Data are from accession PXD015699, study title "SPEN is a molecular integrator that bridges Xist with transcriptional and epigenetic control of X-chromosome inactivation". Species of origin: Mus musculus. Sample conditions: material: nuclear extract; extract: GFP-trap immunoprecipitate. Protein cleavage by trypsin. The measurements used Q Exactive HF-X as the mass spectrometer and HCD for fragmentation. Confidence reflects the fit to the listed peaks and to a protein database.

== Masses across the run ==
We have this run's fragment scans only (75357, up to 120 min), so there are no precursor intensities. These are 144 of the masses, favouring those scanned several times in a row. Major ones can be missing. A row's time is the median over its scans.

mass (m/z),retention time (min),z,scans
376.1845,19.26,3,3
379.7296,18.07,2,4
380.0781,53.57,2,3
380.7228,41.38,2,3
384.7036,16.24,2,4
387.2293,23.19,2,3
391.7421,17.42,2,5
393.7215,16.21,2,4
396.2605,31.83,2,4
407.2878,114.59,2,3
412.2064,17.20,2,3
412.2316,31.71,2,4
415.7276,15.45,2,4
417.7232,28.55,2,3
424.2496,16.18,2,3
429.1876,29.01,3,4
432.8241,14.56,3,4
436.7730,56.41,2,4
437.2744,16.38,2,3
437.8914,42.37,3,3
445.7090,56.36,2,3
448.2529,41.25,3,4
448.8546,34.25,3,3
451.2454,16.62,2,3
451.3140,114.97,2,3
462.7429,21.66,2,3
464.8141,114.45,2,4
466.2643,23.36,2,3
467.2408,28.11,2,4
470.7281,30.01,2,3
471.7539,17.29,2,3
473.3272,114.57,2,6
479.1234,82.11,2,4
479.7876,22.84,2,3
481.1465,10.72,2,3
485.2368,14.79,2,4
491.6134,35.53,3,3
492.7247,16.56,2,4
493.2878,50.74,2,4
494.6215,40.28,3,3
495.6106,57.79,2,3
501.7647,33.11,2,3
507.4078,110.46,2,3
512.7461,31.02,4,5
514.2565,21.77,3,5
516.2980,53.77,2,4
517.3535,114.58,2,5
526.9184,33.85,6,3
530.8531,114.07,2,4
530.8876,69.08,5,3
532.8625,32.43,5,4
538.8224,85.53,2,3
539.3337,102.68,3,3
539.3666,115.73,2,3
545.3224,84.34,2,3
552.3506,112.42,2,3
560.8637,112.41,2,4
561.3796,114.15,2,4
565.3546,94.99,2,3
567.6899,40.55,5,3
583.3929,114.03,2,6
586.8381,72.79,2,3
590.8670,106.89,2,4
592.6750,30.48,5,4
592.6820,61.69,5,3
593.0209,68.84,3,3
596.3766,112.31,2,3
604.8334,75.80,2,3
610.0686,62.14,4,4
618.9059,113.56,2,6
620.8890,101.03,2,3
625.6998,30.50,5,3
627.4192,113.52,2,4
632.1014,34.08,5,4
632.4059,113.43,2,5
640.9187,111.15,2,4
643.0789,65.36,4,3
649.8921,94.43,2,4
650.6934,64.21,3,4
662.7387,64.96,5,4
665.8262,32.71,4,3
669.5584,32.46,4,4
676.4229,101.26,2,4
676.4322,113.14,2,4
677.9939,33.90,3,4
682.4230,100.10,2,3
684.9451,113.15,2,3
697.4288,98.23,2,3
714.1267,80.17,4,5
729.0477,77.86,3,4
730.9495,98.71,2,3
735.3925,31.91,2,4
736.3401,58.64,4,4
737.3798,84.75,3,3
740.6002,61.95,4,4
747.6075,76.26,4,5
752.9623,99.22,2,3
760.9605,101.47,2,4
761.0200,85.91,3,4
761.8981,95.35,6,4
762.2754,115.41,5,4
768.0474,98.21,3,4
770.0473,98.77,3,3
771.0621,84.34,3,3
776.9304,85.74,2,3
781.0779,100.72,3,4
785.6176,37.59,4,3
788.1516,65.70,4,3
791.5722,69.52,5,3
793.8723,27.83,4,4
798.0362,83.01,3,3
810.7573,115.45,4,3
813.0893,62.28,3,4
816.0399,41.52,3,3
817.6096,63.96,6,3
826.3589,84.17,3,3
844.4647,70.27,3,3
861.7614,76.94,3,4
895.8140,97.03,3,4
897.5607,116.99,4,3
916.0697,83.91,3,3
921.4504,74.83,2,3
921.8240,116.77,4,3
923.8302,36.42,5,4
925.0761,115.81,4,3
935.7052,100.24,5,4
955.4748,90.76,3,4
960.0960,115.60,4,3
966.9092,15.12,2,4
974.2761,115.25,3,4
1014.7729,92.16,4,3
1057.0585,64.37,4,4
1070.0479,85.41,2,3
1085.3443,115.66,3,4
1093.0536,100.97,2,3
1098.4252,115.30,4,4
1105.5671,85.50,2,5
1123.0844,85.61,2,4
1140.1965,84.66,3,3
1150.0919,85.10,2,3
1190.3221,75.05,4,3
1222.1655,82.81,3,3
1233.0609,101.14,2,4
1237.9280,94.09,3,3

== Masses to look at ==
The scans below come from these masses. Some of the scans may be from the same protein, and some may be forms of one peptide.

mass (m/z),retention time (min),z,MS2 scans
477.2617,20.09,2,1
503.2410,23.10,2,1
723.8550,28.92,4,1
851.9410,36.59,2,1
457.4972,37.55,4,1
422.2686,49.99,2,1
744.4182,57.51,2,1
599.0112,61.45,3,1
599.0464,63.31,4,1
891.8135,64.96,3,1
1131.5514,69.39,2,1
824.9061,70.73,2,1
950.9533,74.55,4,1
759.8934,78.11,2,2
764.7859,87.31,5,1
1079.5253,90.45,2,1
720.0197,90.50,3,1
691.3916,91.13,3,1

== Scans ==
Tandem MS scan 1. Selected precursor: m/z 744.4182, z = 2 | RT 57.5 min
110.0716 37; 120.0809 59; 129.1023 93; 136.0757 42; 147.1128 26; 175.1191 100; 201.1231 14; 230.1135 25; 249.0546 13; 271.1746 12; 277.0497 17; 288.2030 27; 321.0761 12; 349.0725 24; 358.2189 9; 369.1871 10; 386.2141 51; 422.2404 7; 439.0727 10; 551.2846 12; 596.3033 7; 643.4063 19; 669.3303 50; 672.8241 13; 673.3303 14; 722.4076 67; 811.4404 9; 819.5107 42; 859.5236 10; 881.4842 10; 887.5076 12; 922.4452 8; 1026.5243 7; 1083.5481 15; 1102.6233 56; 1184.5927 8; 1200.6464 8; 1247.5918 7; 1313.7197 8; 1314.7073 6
Top hit: TQRPADVIFATIR (prob. 0.99)
What each peak is: 120.0809: immonium F, 175.1191: y(1)+, 230.1135: b(2)+, 271.1746: y(2)-NH3+, 288.2030: y(2)+, 358.2189: a(3)+, 369.1871: b(3)-NH3+, 386.2141: b(3)+, 669.3303: b(6)+, 819.5107: y(7)+, 881.4842: b(8)+, 1102.6233: y(10)+, 1200.6464: b(11)+, 1313.7197: b(12)+
Likely also present: GGSTTGSQFLEQFK, charge 2, m/z 743.86; its peaks: 147.1128: y(1)+, 422.2404: y(3)+, 551.2846: y(4)+, 811.4404: y(6)+, 1026.5243: y(8)+, 1083.5481: y(9)+, 1184.5927: y(10)+

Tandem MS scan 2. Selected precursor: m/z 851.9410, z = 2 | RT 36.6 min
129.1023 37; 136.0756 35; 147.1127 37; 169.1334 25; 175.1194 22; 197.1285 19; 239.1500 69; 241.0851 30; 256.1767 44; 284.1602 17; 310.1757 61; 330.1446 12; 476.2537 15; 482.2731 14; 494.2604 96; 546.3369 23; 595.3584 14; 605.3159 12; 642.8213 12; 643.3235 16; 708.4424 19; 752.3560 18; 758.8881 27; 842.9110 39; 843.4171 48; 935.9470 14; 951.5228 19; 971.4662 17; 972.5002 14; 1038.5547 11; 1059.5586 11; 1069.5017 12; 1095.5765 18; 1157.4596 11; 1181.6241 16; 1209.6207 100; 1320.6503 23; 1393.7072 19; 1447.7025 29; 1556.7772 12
Top hit: VRPEIINESGNPSYK (prob. 0.99)
What each peak is: 129.1023: y(1)-H2O+, 136.0756: immonium Y, 147.1127: y(1)+, 239.1500: b(2)-NH3+, 256.1767: b(2)+, 310.1757: y(2)+, 476.2537: y(4)-H2O+, 482.2731: b(4)+, 494.2604: y(4)+, 595.3584: b(5)+, 605.3159: b(11)++, 708.4424: b(6)+, 752.3560: y(7)+, 843.4171: p-NH3++, 951.5228: b(8)+, 1038.5547: b(9)+, 1095.5765: b(10)+, 1181.6241: a(11)+, 1209.6207: b(11)+, 1393.7072: b(13)+, 1447.7025: y(13)+, 1556.7772: b(14)+

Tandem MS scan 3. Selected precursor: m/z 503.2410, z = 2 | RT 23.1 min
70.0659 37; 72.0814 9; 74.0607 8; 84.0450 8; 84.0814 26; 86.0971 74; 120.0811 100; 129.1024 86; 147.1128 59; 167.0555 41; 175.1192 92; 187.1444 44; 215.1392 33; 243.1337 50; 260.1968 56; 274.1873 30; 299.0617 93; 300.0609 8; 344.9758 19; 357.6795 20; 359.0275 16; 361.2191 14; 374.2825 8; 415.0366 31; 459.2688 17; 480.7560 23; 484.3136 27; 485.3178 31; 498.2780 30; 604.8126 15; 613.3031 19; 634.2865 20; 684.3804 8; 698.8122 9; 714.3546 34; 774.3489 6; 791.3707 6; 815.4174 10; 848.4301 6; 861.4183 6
Top hit: SGFTDHSVR (prob. 0.99)
What each peak is: 72.0814: immonium V, 74.0607: immonium T, 120.0811: immonium F, 175.1192: y(1)+, 274.1873: y(2)+, 357.6795: y(6)++, 361.2191: y(3)+, 498.2780: y(4)+, 613.3031: y(5)+, 714.3546: y(6)+, 861.4183: y(7)+

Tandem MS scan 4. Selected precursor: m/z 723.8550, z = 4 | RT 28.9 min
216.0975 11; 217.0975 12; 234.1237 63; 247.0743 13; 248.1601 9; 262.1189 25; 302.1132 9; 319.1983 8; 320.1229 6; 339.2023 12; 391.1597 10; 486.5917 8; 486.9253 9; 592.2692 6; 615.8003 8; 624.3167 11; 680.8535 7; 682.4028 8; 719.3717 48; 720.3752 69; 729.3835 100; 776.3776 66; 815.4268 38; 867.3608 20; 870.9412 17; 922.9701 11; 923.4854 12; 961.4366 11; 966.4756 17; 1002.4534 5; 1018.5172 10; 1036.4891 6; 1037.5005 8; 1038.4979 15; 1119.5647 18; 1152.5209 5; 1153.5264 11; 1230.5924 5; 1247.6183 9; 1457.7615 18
Top hit: NFENKEAQSSQATPLQTNKPGSSEATK (prob. 0.99)
What each peak is: 216.0975: int. QS, 234.1237: a(2)+, 248.1601: y(2)+, 262.1189: b(2)+, 319.1983: y(3)+, 339.2023: int. PLQ, 391.1597: b(3)+, 486.5917: y(14)+++, 486.9253: y(14)+++ isotope, 615.8003: y(12)-NH3++, 624.3167: y(12)++, 680.8535: y(13)++, 720.3752: y(14)-H2O++, 729.3835: y(14)++, 776.3776: y(8)+, 815.4268: y(16)++, 870.9412: y(17)-NH3++, 922.9701: y(18)++, 961.4366: b(8)+, 1018.5172: y(10)+, 1119.5647: y(11)+, 1230.5924: y(12)-NH3+, 1247.6183: y(12)+, 1457.7615: y(14)+

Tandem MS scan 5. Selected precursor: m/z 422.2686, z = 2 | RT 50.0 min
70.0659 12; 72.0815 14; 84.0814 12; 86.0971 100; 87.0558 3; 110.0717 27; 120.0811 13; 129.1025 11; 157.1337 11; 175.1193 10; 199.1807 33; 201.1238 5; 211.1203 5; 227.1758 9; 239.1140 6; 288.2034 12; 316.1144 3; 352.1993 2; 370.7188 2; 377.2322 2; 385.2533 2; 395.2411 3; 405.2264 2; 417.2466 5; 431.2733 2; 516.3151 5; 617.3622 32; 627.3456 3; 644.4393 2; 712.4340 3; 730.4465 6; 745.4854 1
Top hit: ILTVELR (prob. 0.99)
What each peak is: 72.0815: immonium V, 86.0971: immonium L/I, 175.1193: y(1)+, 199.1807: a(2)+, 201.1238: int. TV, 227.1758: b(2)+, 288.2034: y(2)+, 417.2466: y(3)+, 516.3151: y(4)+, 617.3622: y(5)+, 712.4340: y(6)-H2O+, 730.4465: y(6)+

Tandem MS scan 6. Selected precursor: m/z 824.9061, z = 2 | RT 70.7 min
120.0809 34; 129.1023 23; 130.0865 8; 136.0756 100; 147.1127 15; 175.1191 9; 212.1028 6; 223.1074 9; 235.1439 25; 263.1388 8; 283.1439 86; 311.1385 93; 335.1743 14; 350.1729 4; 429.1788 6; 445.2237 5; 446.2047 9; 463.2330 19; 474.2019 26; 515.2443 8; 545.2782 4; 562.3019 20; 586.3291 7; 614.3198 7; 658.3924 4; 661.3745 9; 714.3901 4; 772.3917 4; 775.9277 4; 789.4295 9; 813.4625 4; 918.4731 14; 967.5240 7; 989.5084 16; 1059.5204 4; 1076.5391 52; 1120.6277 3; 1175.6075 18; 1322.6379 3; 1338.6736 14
Top hit: YFYVSAEQVVQGMK (prob. 0.99)
What each peak is: 120.0809: immonium F, 129.1023: y(1)-H2O+, 130.0865: y(1)-NH3+, 136.0756: immonium Y, 147.1127: y(1)+, 235.1439: int. YV-CO, 263.1388: int. YV, 283.1439: a(2)+, 311.1385: b(2)+, 335.1743: y(3)+, 350.1729: int. YVS, 445.2237: y(4)-H2O+, 446.2047: a(3)+, 463.2330: y(4)+, 474.2019: b(3)+, 545.2782: y(5)-NH3+, 562.3019: y(5)+, 661.3745: y(6)+, 789.4295: y(7)+, 918.4731: y(8)+, 989.5084: y(9)+, 1059.5204: y(10)-NH3+, 1076.5391: y(10)+, 1175.6075: y(11)+, 1338.6736: y(12)+

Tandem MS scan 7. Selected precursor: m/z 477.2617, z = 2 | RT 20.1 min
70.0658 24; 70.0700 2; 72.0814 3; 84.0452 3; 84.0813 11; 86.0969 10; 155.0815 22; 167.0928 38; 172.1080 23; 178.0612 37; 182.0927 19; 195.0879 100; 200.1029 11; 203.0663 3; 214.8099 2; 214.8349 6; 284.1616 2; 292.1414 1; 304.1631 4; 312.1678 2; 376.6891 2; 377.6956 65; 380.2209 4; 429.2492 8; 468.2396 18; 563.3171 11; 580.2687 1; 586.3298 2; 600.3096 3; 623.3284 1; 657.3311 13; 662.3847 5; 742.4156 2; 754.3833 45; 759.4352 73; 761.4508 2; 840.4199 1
Top hit: GHPVSTLSR (prob. 0.50); or anything else (prob. 0.50)
What each peak is: 70.0658: immonium P, 72.0814: immonium V, 86.0969: immonium L/I, 167.0928: a(2)+, 195.0879: b(2)+, 284.1616: int. PVS, 292.1414: b(3)+, 380.2209: y(7)++, 563.3171: y(5)+, 662.3847: y(6)+, 742.4156: y(7)-NH3+, 759.4352: y(7)+

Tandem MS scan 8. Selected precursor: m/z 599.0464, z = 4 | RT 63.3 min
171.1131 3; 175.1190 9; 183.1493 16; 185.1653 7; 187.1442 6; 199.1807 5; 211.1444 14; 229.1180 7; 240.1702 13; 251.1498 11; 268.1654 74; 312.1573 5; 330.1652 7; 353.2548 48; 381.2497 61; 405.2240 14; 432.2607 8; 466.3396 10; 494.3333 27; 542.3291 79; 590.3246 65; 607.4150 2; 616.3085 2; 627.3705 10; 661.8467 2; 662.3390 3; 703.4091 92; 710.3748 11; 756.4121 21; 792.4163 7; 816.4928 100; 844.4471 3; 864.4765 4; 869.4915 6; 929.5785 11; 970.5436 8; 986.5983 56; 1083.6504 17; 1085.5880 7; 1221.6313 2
Top hit: HLPGPGGNDEPTDLEELEKFAK (prob. 0.90)
What each peak is: 251.1498: b(2)+, 405.2240: b(4)+, 616.3085: b(7)+, 661.8467: y(11)++, 710.3748: y(12)++, 864.4765: y(7)+, 1221.6313: y(10)+
Likely also present: IPGIIISASAVR, charge 2, m/z 598.87; its peaks: 175.1190: y(1)+, 211.1444: b(2)+, 268.1654: b(3)+, 381.2497: b(4)+, 494.3333: b(5)+, 590.3246: y(6)+, 607.4150: b(6)+, 703.4091: y(7)+, 816.4928: y(8)+, 929.5785: y(9)+, 986.5983: y(10)+, 1083.6504: y(11)+

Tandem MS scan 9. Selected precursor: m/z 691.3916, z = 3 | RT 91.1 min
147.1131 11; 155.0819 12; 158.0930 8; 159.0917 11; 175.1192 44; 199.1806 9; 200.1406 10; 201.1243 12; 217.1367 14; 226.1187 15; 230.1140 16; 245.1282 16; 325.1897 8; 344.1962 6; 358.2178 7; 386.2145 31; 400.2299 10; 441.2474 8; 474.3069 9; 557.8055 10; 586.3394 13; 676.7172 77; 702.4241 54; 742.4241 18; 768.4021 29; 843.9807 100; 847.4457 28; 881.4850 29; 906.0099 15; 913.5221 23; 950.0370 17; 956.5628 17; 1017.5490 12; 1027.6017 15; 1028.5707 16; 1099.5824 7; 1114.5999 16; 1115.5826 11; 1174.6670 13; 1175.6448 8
Compared with scan 1, the neutral mass is about 584.33 Da heavier. The peaks in common include that scan's b(2)+, b(3)+, b(8)+ and y(1)+.
Top hit: TQRPADVIFATIRELVSR (prob. 0.99)
What each peak is: 158.0930: y(1)-NH3+, 175.1192: y(1)+, 230.1140: b(2)+, 245.1282: y(2)-NH3+, 344.1962: y(3)-NH3+, 358.2178: a(3)+, 386.2145: b(3)+, 441.2474: b(8)++, 474.3069: y(4)+, 702.4241: y(12)++, 742.4241: y(6)-NH3+, 768.4021: b(7)+, 843.9807: y(15)++, 881.4850: b(8)+, 906.0099: b(16)++, 913.5221: y(16)-NH3++, 956.5628: y(8)-NH3+, 1027.6017: y(9)-NH3+, 1099.5824: b(10)+, 1174.6670: y(10)-NH3+

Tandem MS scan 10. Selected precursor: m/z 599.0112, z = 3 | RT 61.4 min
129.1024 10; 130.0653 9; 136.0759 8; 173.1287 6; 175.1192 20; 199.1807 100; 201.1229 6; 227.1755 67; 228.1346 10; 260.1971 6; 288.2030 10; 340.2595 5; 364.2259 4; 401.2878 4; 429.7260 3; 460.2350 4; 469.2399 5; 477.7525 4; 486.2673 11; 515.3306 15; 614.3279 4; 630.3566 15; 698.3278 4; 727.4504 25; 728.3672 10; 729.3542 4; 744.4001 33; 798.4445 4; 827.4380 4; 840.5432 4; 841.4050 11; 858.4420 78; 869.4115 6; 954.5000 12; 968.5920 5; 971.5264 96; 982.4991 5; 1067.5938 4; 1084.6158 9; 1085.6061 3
Top hit: RSLEQNVQLPAALLSR (prob. 0.90)
What each peak is: 175.1192: y(1)+, 364.2259: y(7)++, 469.2399: b(4)-NH3+, 486.2673: b(4)+, 614.3279: b(5)+, 727.4504: y(7)+, 728.3672: b(6)+, 827.4380: b(7)+, 840.5432: y(8)+, 968.5920: y(9)+

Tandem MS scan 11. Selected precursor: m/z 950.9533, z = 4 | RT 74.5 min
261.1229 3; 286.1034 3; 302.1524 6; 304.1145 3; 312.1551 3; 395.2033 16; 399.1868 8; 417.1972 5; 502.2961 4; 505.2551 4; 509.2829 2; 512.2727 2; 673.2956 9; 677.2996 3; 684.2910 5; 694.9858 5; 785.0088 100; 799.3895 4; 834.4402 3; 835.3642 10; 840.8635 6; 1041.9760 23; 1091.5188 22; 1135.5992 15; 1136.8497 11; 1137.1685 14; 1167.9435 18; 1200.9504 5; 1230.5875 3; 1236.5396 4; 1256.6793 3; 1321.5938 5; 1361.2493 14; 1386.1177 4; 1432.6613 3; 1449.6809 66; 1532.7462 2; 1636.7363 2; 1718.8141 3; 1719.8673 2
Top hit: ISESIPYLKEGIESGDPGTDDGRFYFHLGDAMQR (prob. 0.60); or anything else (prob. 0.40)
What each peak is: 286.1034: int. SES-H2O, 304.1145: int. SES, 312.1551: b(3)-H2O+, 399.1868: b(4)-H2O+, 417.1972: b(4)+, 505.2551: y(4)+, 512.2727: b(5)-H2O+, 677.2996: y(6)+, 694.9858: y(18)+++, 799.3895: y(13)++, 1041.9760: y(18)++

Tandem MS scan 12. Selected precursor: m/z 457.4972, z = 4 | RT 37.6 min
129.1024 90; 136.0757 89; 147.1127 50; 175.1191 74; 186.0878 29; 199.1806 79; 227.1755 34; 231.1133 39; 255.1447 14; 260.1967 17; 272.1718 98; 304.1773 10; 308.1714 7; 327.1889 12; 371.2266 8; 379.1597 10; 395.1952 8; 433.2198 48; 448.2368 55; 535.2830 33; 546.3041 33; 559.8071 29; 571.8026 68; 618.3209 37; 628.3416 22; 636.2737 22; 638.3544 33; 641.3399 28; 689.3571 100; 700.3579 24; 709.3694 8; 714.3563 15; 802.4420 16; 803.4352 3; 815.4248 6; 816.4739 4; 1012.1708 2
Top hit: RFELYFRGPSSSKPR (prob. 0.99)
What each peak is: 136.0757: immonium Y, 175.1191: y(1)+, 255.1447: y(2)-NH3+, 272.1718: y(2)+, 304.1773: b(2)+, 433.2198: b(3)+, 535.2830: b(8)++, 546.3041: b(4)+, 559.8071: y(10)++, 618.3209: b(10)-H2O++, 641.3399: y(11)++, 709.3694: b(5)+, 714.3563: b(12)++

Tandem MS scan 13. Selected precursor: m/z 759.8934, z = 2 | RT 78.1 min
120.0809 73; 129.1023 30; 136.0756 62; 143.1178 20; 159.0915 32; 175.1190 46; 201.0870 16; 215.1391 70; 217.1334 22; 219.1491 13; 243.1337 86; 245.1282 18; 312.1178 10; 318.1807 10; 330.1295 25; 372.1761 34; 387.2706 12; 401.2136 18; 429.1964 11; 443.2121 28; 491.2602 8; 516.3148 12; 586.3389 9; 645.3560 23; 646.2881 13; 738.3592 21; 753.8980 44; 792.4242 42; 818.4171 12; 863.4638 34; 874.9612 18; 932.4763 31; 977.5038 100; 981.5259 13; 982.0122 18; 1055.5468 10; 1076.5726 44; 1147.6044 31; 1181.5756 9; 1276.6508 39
Top hit: IEEAVNAFEELVR (prob. 0.99)
What each peak is: 120.0809: immonium F, 175.1190: y(1)+, 201.0870: int. EA, 215.1391: a(2)+, 243.1337: b(2)+, 312.1178: int. EEA-H2O, 330.1295: int. EEA, 372.1761: b(3)+, 387.2706: y(3)+, 429.1964: int. EEAV, 443.2121: b(4)+, 516.3148: y(4)+, 645.3560: y(5)+, 792.4242: y(6)+, 863.4638: y(7)+, 977.5038: y(8)+, 1076.5726: y(9)+, 1147.6044: y(10)+, 1276.6508: y(11)+

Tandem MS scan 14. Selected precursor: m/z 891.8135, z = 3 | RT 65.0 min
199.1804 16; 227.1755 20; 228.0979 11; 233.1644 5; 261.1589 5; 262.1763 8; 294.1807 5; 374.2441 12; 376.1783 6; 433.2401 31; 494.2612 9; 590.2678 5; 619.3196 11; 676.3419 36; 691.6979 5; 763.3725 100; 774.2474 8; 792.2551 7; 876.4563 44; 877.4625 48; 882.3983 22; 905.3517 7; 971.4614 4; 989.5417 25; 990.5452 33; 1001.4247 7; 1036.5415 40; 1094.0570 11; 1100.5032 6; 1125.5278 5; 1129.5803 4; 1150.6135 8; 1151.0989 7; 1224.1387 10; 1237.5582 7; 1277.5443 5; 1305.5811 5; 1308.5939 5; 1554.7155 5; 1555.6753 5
Top hit: ILFLDPSGKVRPEIINESGNPSYK (prob. 0.60); or anything else (prob. 0.40)
What each peak is: 199.1804: a(2)+, 227.1755: b(2)+, 374.2441: b(3)+, 494.2612: y(4)+, 1036.5415: y(19)++, 1094.0570: y(20)++, 1224.1387: y(22)++

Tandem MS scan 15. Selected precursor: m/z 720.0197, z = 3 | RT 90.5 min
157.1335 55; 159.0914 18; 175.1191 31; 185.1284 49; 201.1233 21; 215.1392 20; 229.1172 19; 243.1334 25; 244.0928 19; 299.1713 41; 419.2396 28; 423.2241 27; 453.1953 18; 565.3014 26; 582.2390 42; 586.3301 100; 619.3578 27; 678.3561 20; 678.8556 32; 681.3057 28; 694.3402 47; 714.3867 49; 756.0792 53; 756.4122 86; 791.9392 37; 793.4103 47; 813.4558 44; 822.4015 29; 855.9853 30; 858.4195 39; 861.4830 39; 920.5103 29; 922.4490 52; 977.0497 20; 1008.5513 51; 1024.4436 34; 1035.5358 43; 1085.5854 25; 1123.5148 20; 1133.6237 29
Top hit: ALEEPPEEEVLEVEAAFEK (prob. 0.99)
What each peak is: 157.1335: a(2)+, 185.1284: b(2)+, 423.2241: y(3)+, 453.1953: int. EEPP, 565.3014: y(5)+, 582.2390: int. PPEEE, 681.3057: int. PPEEEV, 694.3402: y(6)+, 793.4103: y(7)+, 858.4195: y(15)++, 922.4490: y(8)+, 1024.4436: b(9)+, 1035.5358: y(9)+, 1123.5148: b(10)+

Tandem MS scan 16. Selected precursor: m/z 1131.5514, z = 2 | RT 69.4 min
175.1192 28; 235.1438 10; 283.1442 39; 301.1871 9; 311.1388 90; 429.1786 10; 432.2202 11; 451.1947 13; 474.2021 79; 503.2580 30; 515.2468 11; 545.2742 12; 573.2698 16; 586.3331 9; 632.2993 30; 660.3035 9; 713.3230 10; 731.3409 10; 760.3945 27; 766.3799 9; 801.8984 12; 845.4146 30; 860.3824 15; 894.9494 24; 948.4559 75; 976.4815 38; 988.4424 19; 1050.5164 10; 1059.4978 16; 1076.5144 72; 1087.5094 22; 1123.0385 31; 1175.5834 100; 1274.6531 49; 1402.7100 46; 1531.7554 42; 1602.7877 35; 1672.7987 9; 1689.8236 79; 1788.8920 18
Against scan 6, this peptide measures about 613.29 Da heavier. The peaks in common include that scan's b(2)+ and b(3)+. Moved by the same mass: scan 6's y(1)+ to 760.3945 (y(6)+ here), y(3)+ to 948.4559 (y(8)+ here), y(4)+ to 1076.5144 (y(9)+ here), y(5)+ to 1175.5834 (y(10)+ here), y(6)+ to 1274.6531 (y(11)+ here).
Top hit: YFYVSAEQVVQGMKEAQER (prob. 0.99)
What each peak is: 175.1192: y(1)+, 283.1442: a(2)+, 311.1388: b(2)+, 432.2202: y(3)+, 474.2021: b(3)+, 503.2580: y(4)+, 545.2742: a(4)+, 573.2698: b(4)+, 632.2993: y(5)+, 660.3035: b(5)+, 713.3230: b(6)-H2O+, 731.3409: b(6)+, 760.3945: y(6)+, 766.3799: y(13)++, 801.8984: y(14)++, 845.4146: y(15)++, 860.3824: b(7)+, 894.9494: y(16)++, 948.4559: y(8)+, 976.4815: y(17)++, 988.4424: b(8)+, 1059.4978: y(9)-NH3+, 1076.5144: y(9)+, 1087.5094: b(9)+, 1123.0385: p-NH3++, 1175.5834: y(10)+, 1274.6531: y(11)+, 1402.7100: y(12)+, 1531.7554: y(13)+, 1602.7877: y(14)+, 1672.7987: y(15)-NH3+, 1689.8236: y(15)+, 1788.8920: y(16)+

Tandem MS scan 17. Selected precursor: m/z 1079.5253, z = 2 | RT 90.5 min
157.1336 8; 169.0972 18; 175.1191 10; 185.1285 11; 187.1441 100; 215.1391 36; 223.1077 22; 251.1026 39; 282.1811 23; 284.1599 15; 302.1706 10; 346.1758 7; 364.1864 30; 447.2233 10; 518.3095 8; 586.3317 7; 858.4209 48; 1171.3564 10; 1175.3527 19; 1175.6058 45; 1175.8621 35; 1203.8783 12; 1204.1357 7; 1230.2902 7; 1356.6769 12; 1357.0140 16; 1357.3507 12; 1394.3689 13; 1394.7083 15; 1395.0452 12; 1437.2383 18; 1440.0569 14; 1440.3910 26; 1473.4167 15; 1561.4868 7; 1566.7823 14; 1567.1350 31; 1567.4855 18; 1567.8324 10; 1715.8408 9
Top hit: ALEEPPEEEVLEVEAAFEK (prob. 0.60); or anything else (prob. 0.40)
What each peak is: 157.1336: a(2)+, 185.1285: b(2)+, 858.4209: y(15)++, 1715.8408: y(15)+

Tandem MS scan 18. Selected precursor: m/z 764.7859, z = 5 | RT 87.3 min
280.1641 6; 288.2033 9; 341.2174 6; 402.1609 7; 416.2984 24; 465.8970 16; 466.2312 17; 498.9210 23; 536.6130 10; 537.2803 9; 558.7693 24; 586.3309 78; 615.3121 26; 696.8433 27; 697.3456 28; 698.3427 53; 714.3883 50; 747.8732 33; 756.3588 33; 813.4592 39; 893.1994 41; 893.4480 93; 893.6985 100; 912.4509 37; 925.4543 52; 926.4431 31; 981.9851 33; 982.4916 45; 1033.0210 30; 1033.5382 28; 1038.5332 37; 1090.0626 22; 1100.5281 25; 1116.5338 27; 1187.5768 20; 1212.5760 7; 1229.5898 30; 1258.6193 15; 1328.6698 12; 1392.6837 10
Top hit: SYPSLTTKVEESGEHVILGTGELYLDCVMHDLRK (prob. 0.60); or anything else (prob. 0.40)
What each peak is: 416.2984: y(3)+, 558.7693: y(9)++, 615.3121: y(10)++, 696.8433: y(11)++, 697.3456: y(11)++ isotope, 925.4543: y(16)++, 981.9851: y(17)++, 982.4916: y(17)++ isotope, 1038.5332: y(18)++, 1116.5338: y(9)+, 1212.5760: y(10)-NH3+, 1392.6837: y(11)+

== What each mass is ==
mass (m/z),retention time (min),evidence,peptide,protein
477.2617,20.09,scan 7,GHPVSTLSR (uncertain),"Xrn1, if the peptide is right"
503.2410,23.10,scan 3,SGFTDHSVR,Xrn1
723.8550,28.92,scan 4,NFENKEAQSSQATPLQTNKPGSSEATK,Xrn1
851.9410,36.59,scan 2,VRPEIINESGNPSYK,Txndc12
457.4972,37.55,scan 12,RFELYFRGPSSSKPR,Mcm7
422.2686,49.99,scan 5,ILTVELR,Dmxl1
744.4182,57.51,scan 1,TQRPADVIFATIR,Mcm7
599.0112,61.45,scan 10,RSLEQNVQLPAALLSR,Mcm7
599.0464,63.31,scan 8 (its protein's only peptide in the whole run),HLPGPGGNDEPTDLEELEKFAK,Pou2f3 (rests on one peptide)
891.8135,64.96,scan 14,ILFLDPSGKVRPEIINESGNPSYK (uncertain),"Txndc12, if the peptide is right"
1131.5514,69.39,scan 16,YFYVSAEQVVQGMKEAQER,Txndc12
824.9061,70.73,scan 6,YFYVSAEQVVQGMK,Txndc12
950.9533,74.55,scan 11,ISESIPYLKEGIESGDPGTDDGRFYFHLGDAMQR (uncertain),"Asph, if the peptide is right"
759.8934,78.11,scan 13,IEEAVNAFEELVR,Asph
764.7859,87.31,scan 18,SYPSLTTKVEESGEHVILGTGELYLDCVMHDLRK (uncertain),"Eftud2, if the peptide is right"
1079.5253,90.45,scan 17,ALEEPPEEEVLEVEAAFEK (uncertain),"Znf710, if the peptide is right"
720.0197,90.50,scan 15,ALEEPPEEEVLEVEAAFEK,Znf710
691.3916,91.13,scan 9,TQRPADVIFATIRELVSR,Mcm7

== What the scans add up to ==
- Scans 1, 9, 10 and 12: 4 peptides of DNA replication licensing factor MCM7 (Mcm7, Q61881). These scans cover residues 133-147, 499-514 and 654-671 of its 719 residues.
- Scans 2, 6 and 16: 3 peptides of Thioredoxin domain-containing protein 12 (Txndc12, Q9CQU0). These scans cover residues 122-155 of its 170 residues. Scan 14 may belong here too.
- Scans 3 and 4: 2 peptides of 5'-3' exoribonuclease 1 (Xrn1, P97789). These scans cover residues 1270-1278 and 1632-1658 of its 1719 residues. Scan 7 may belong here too.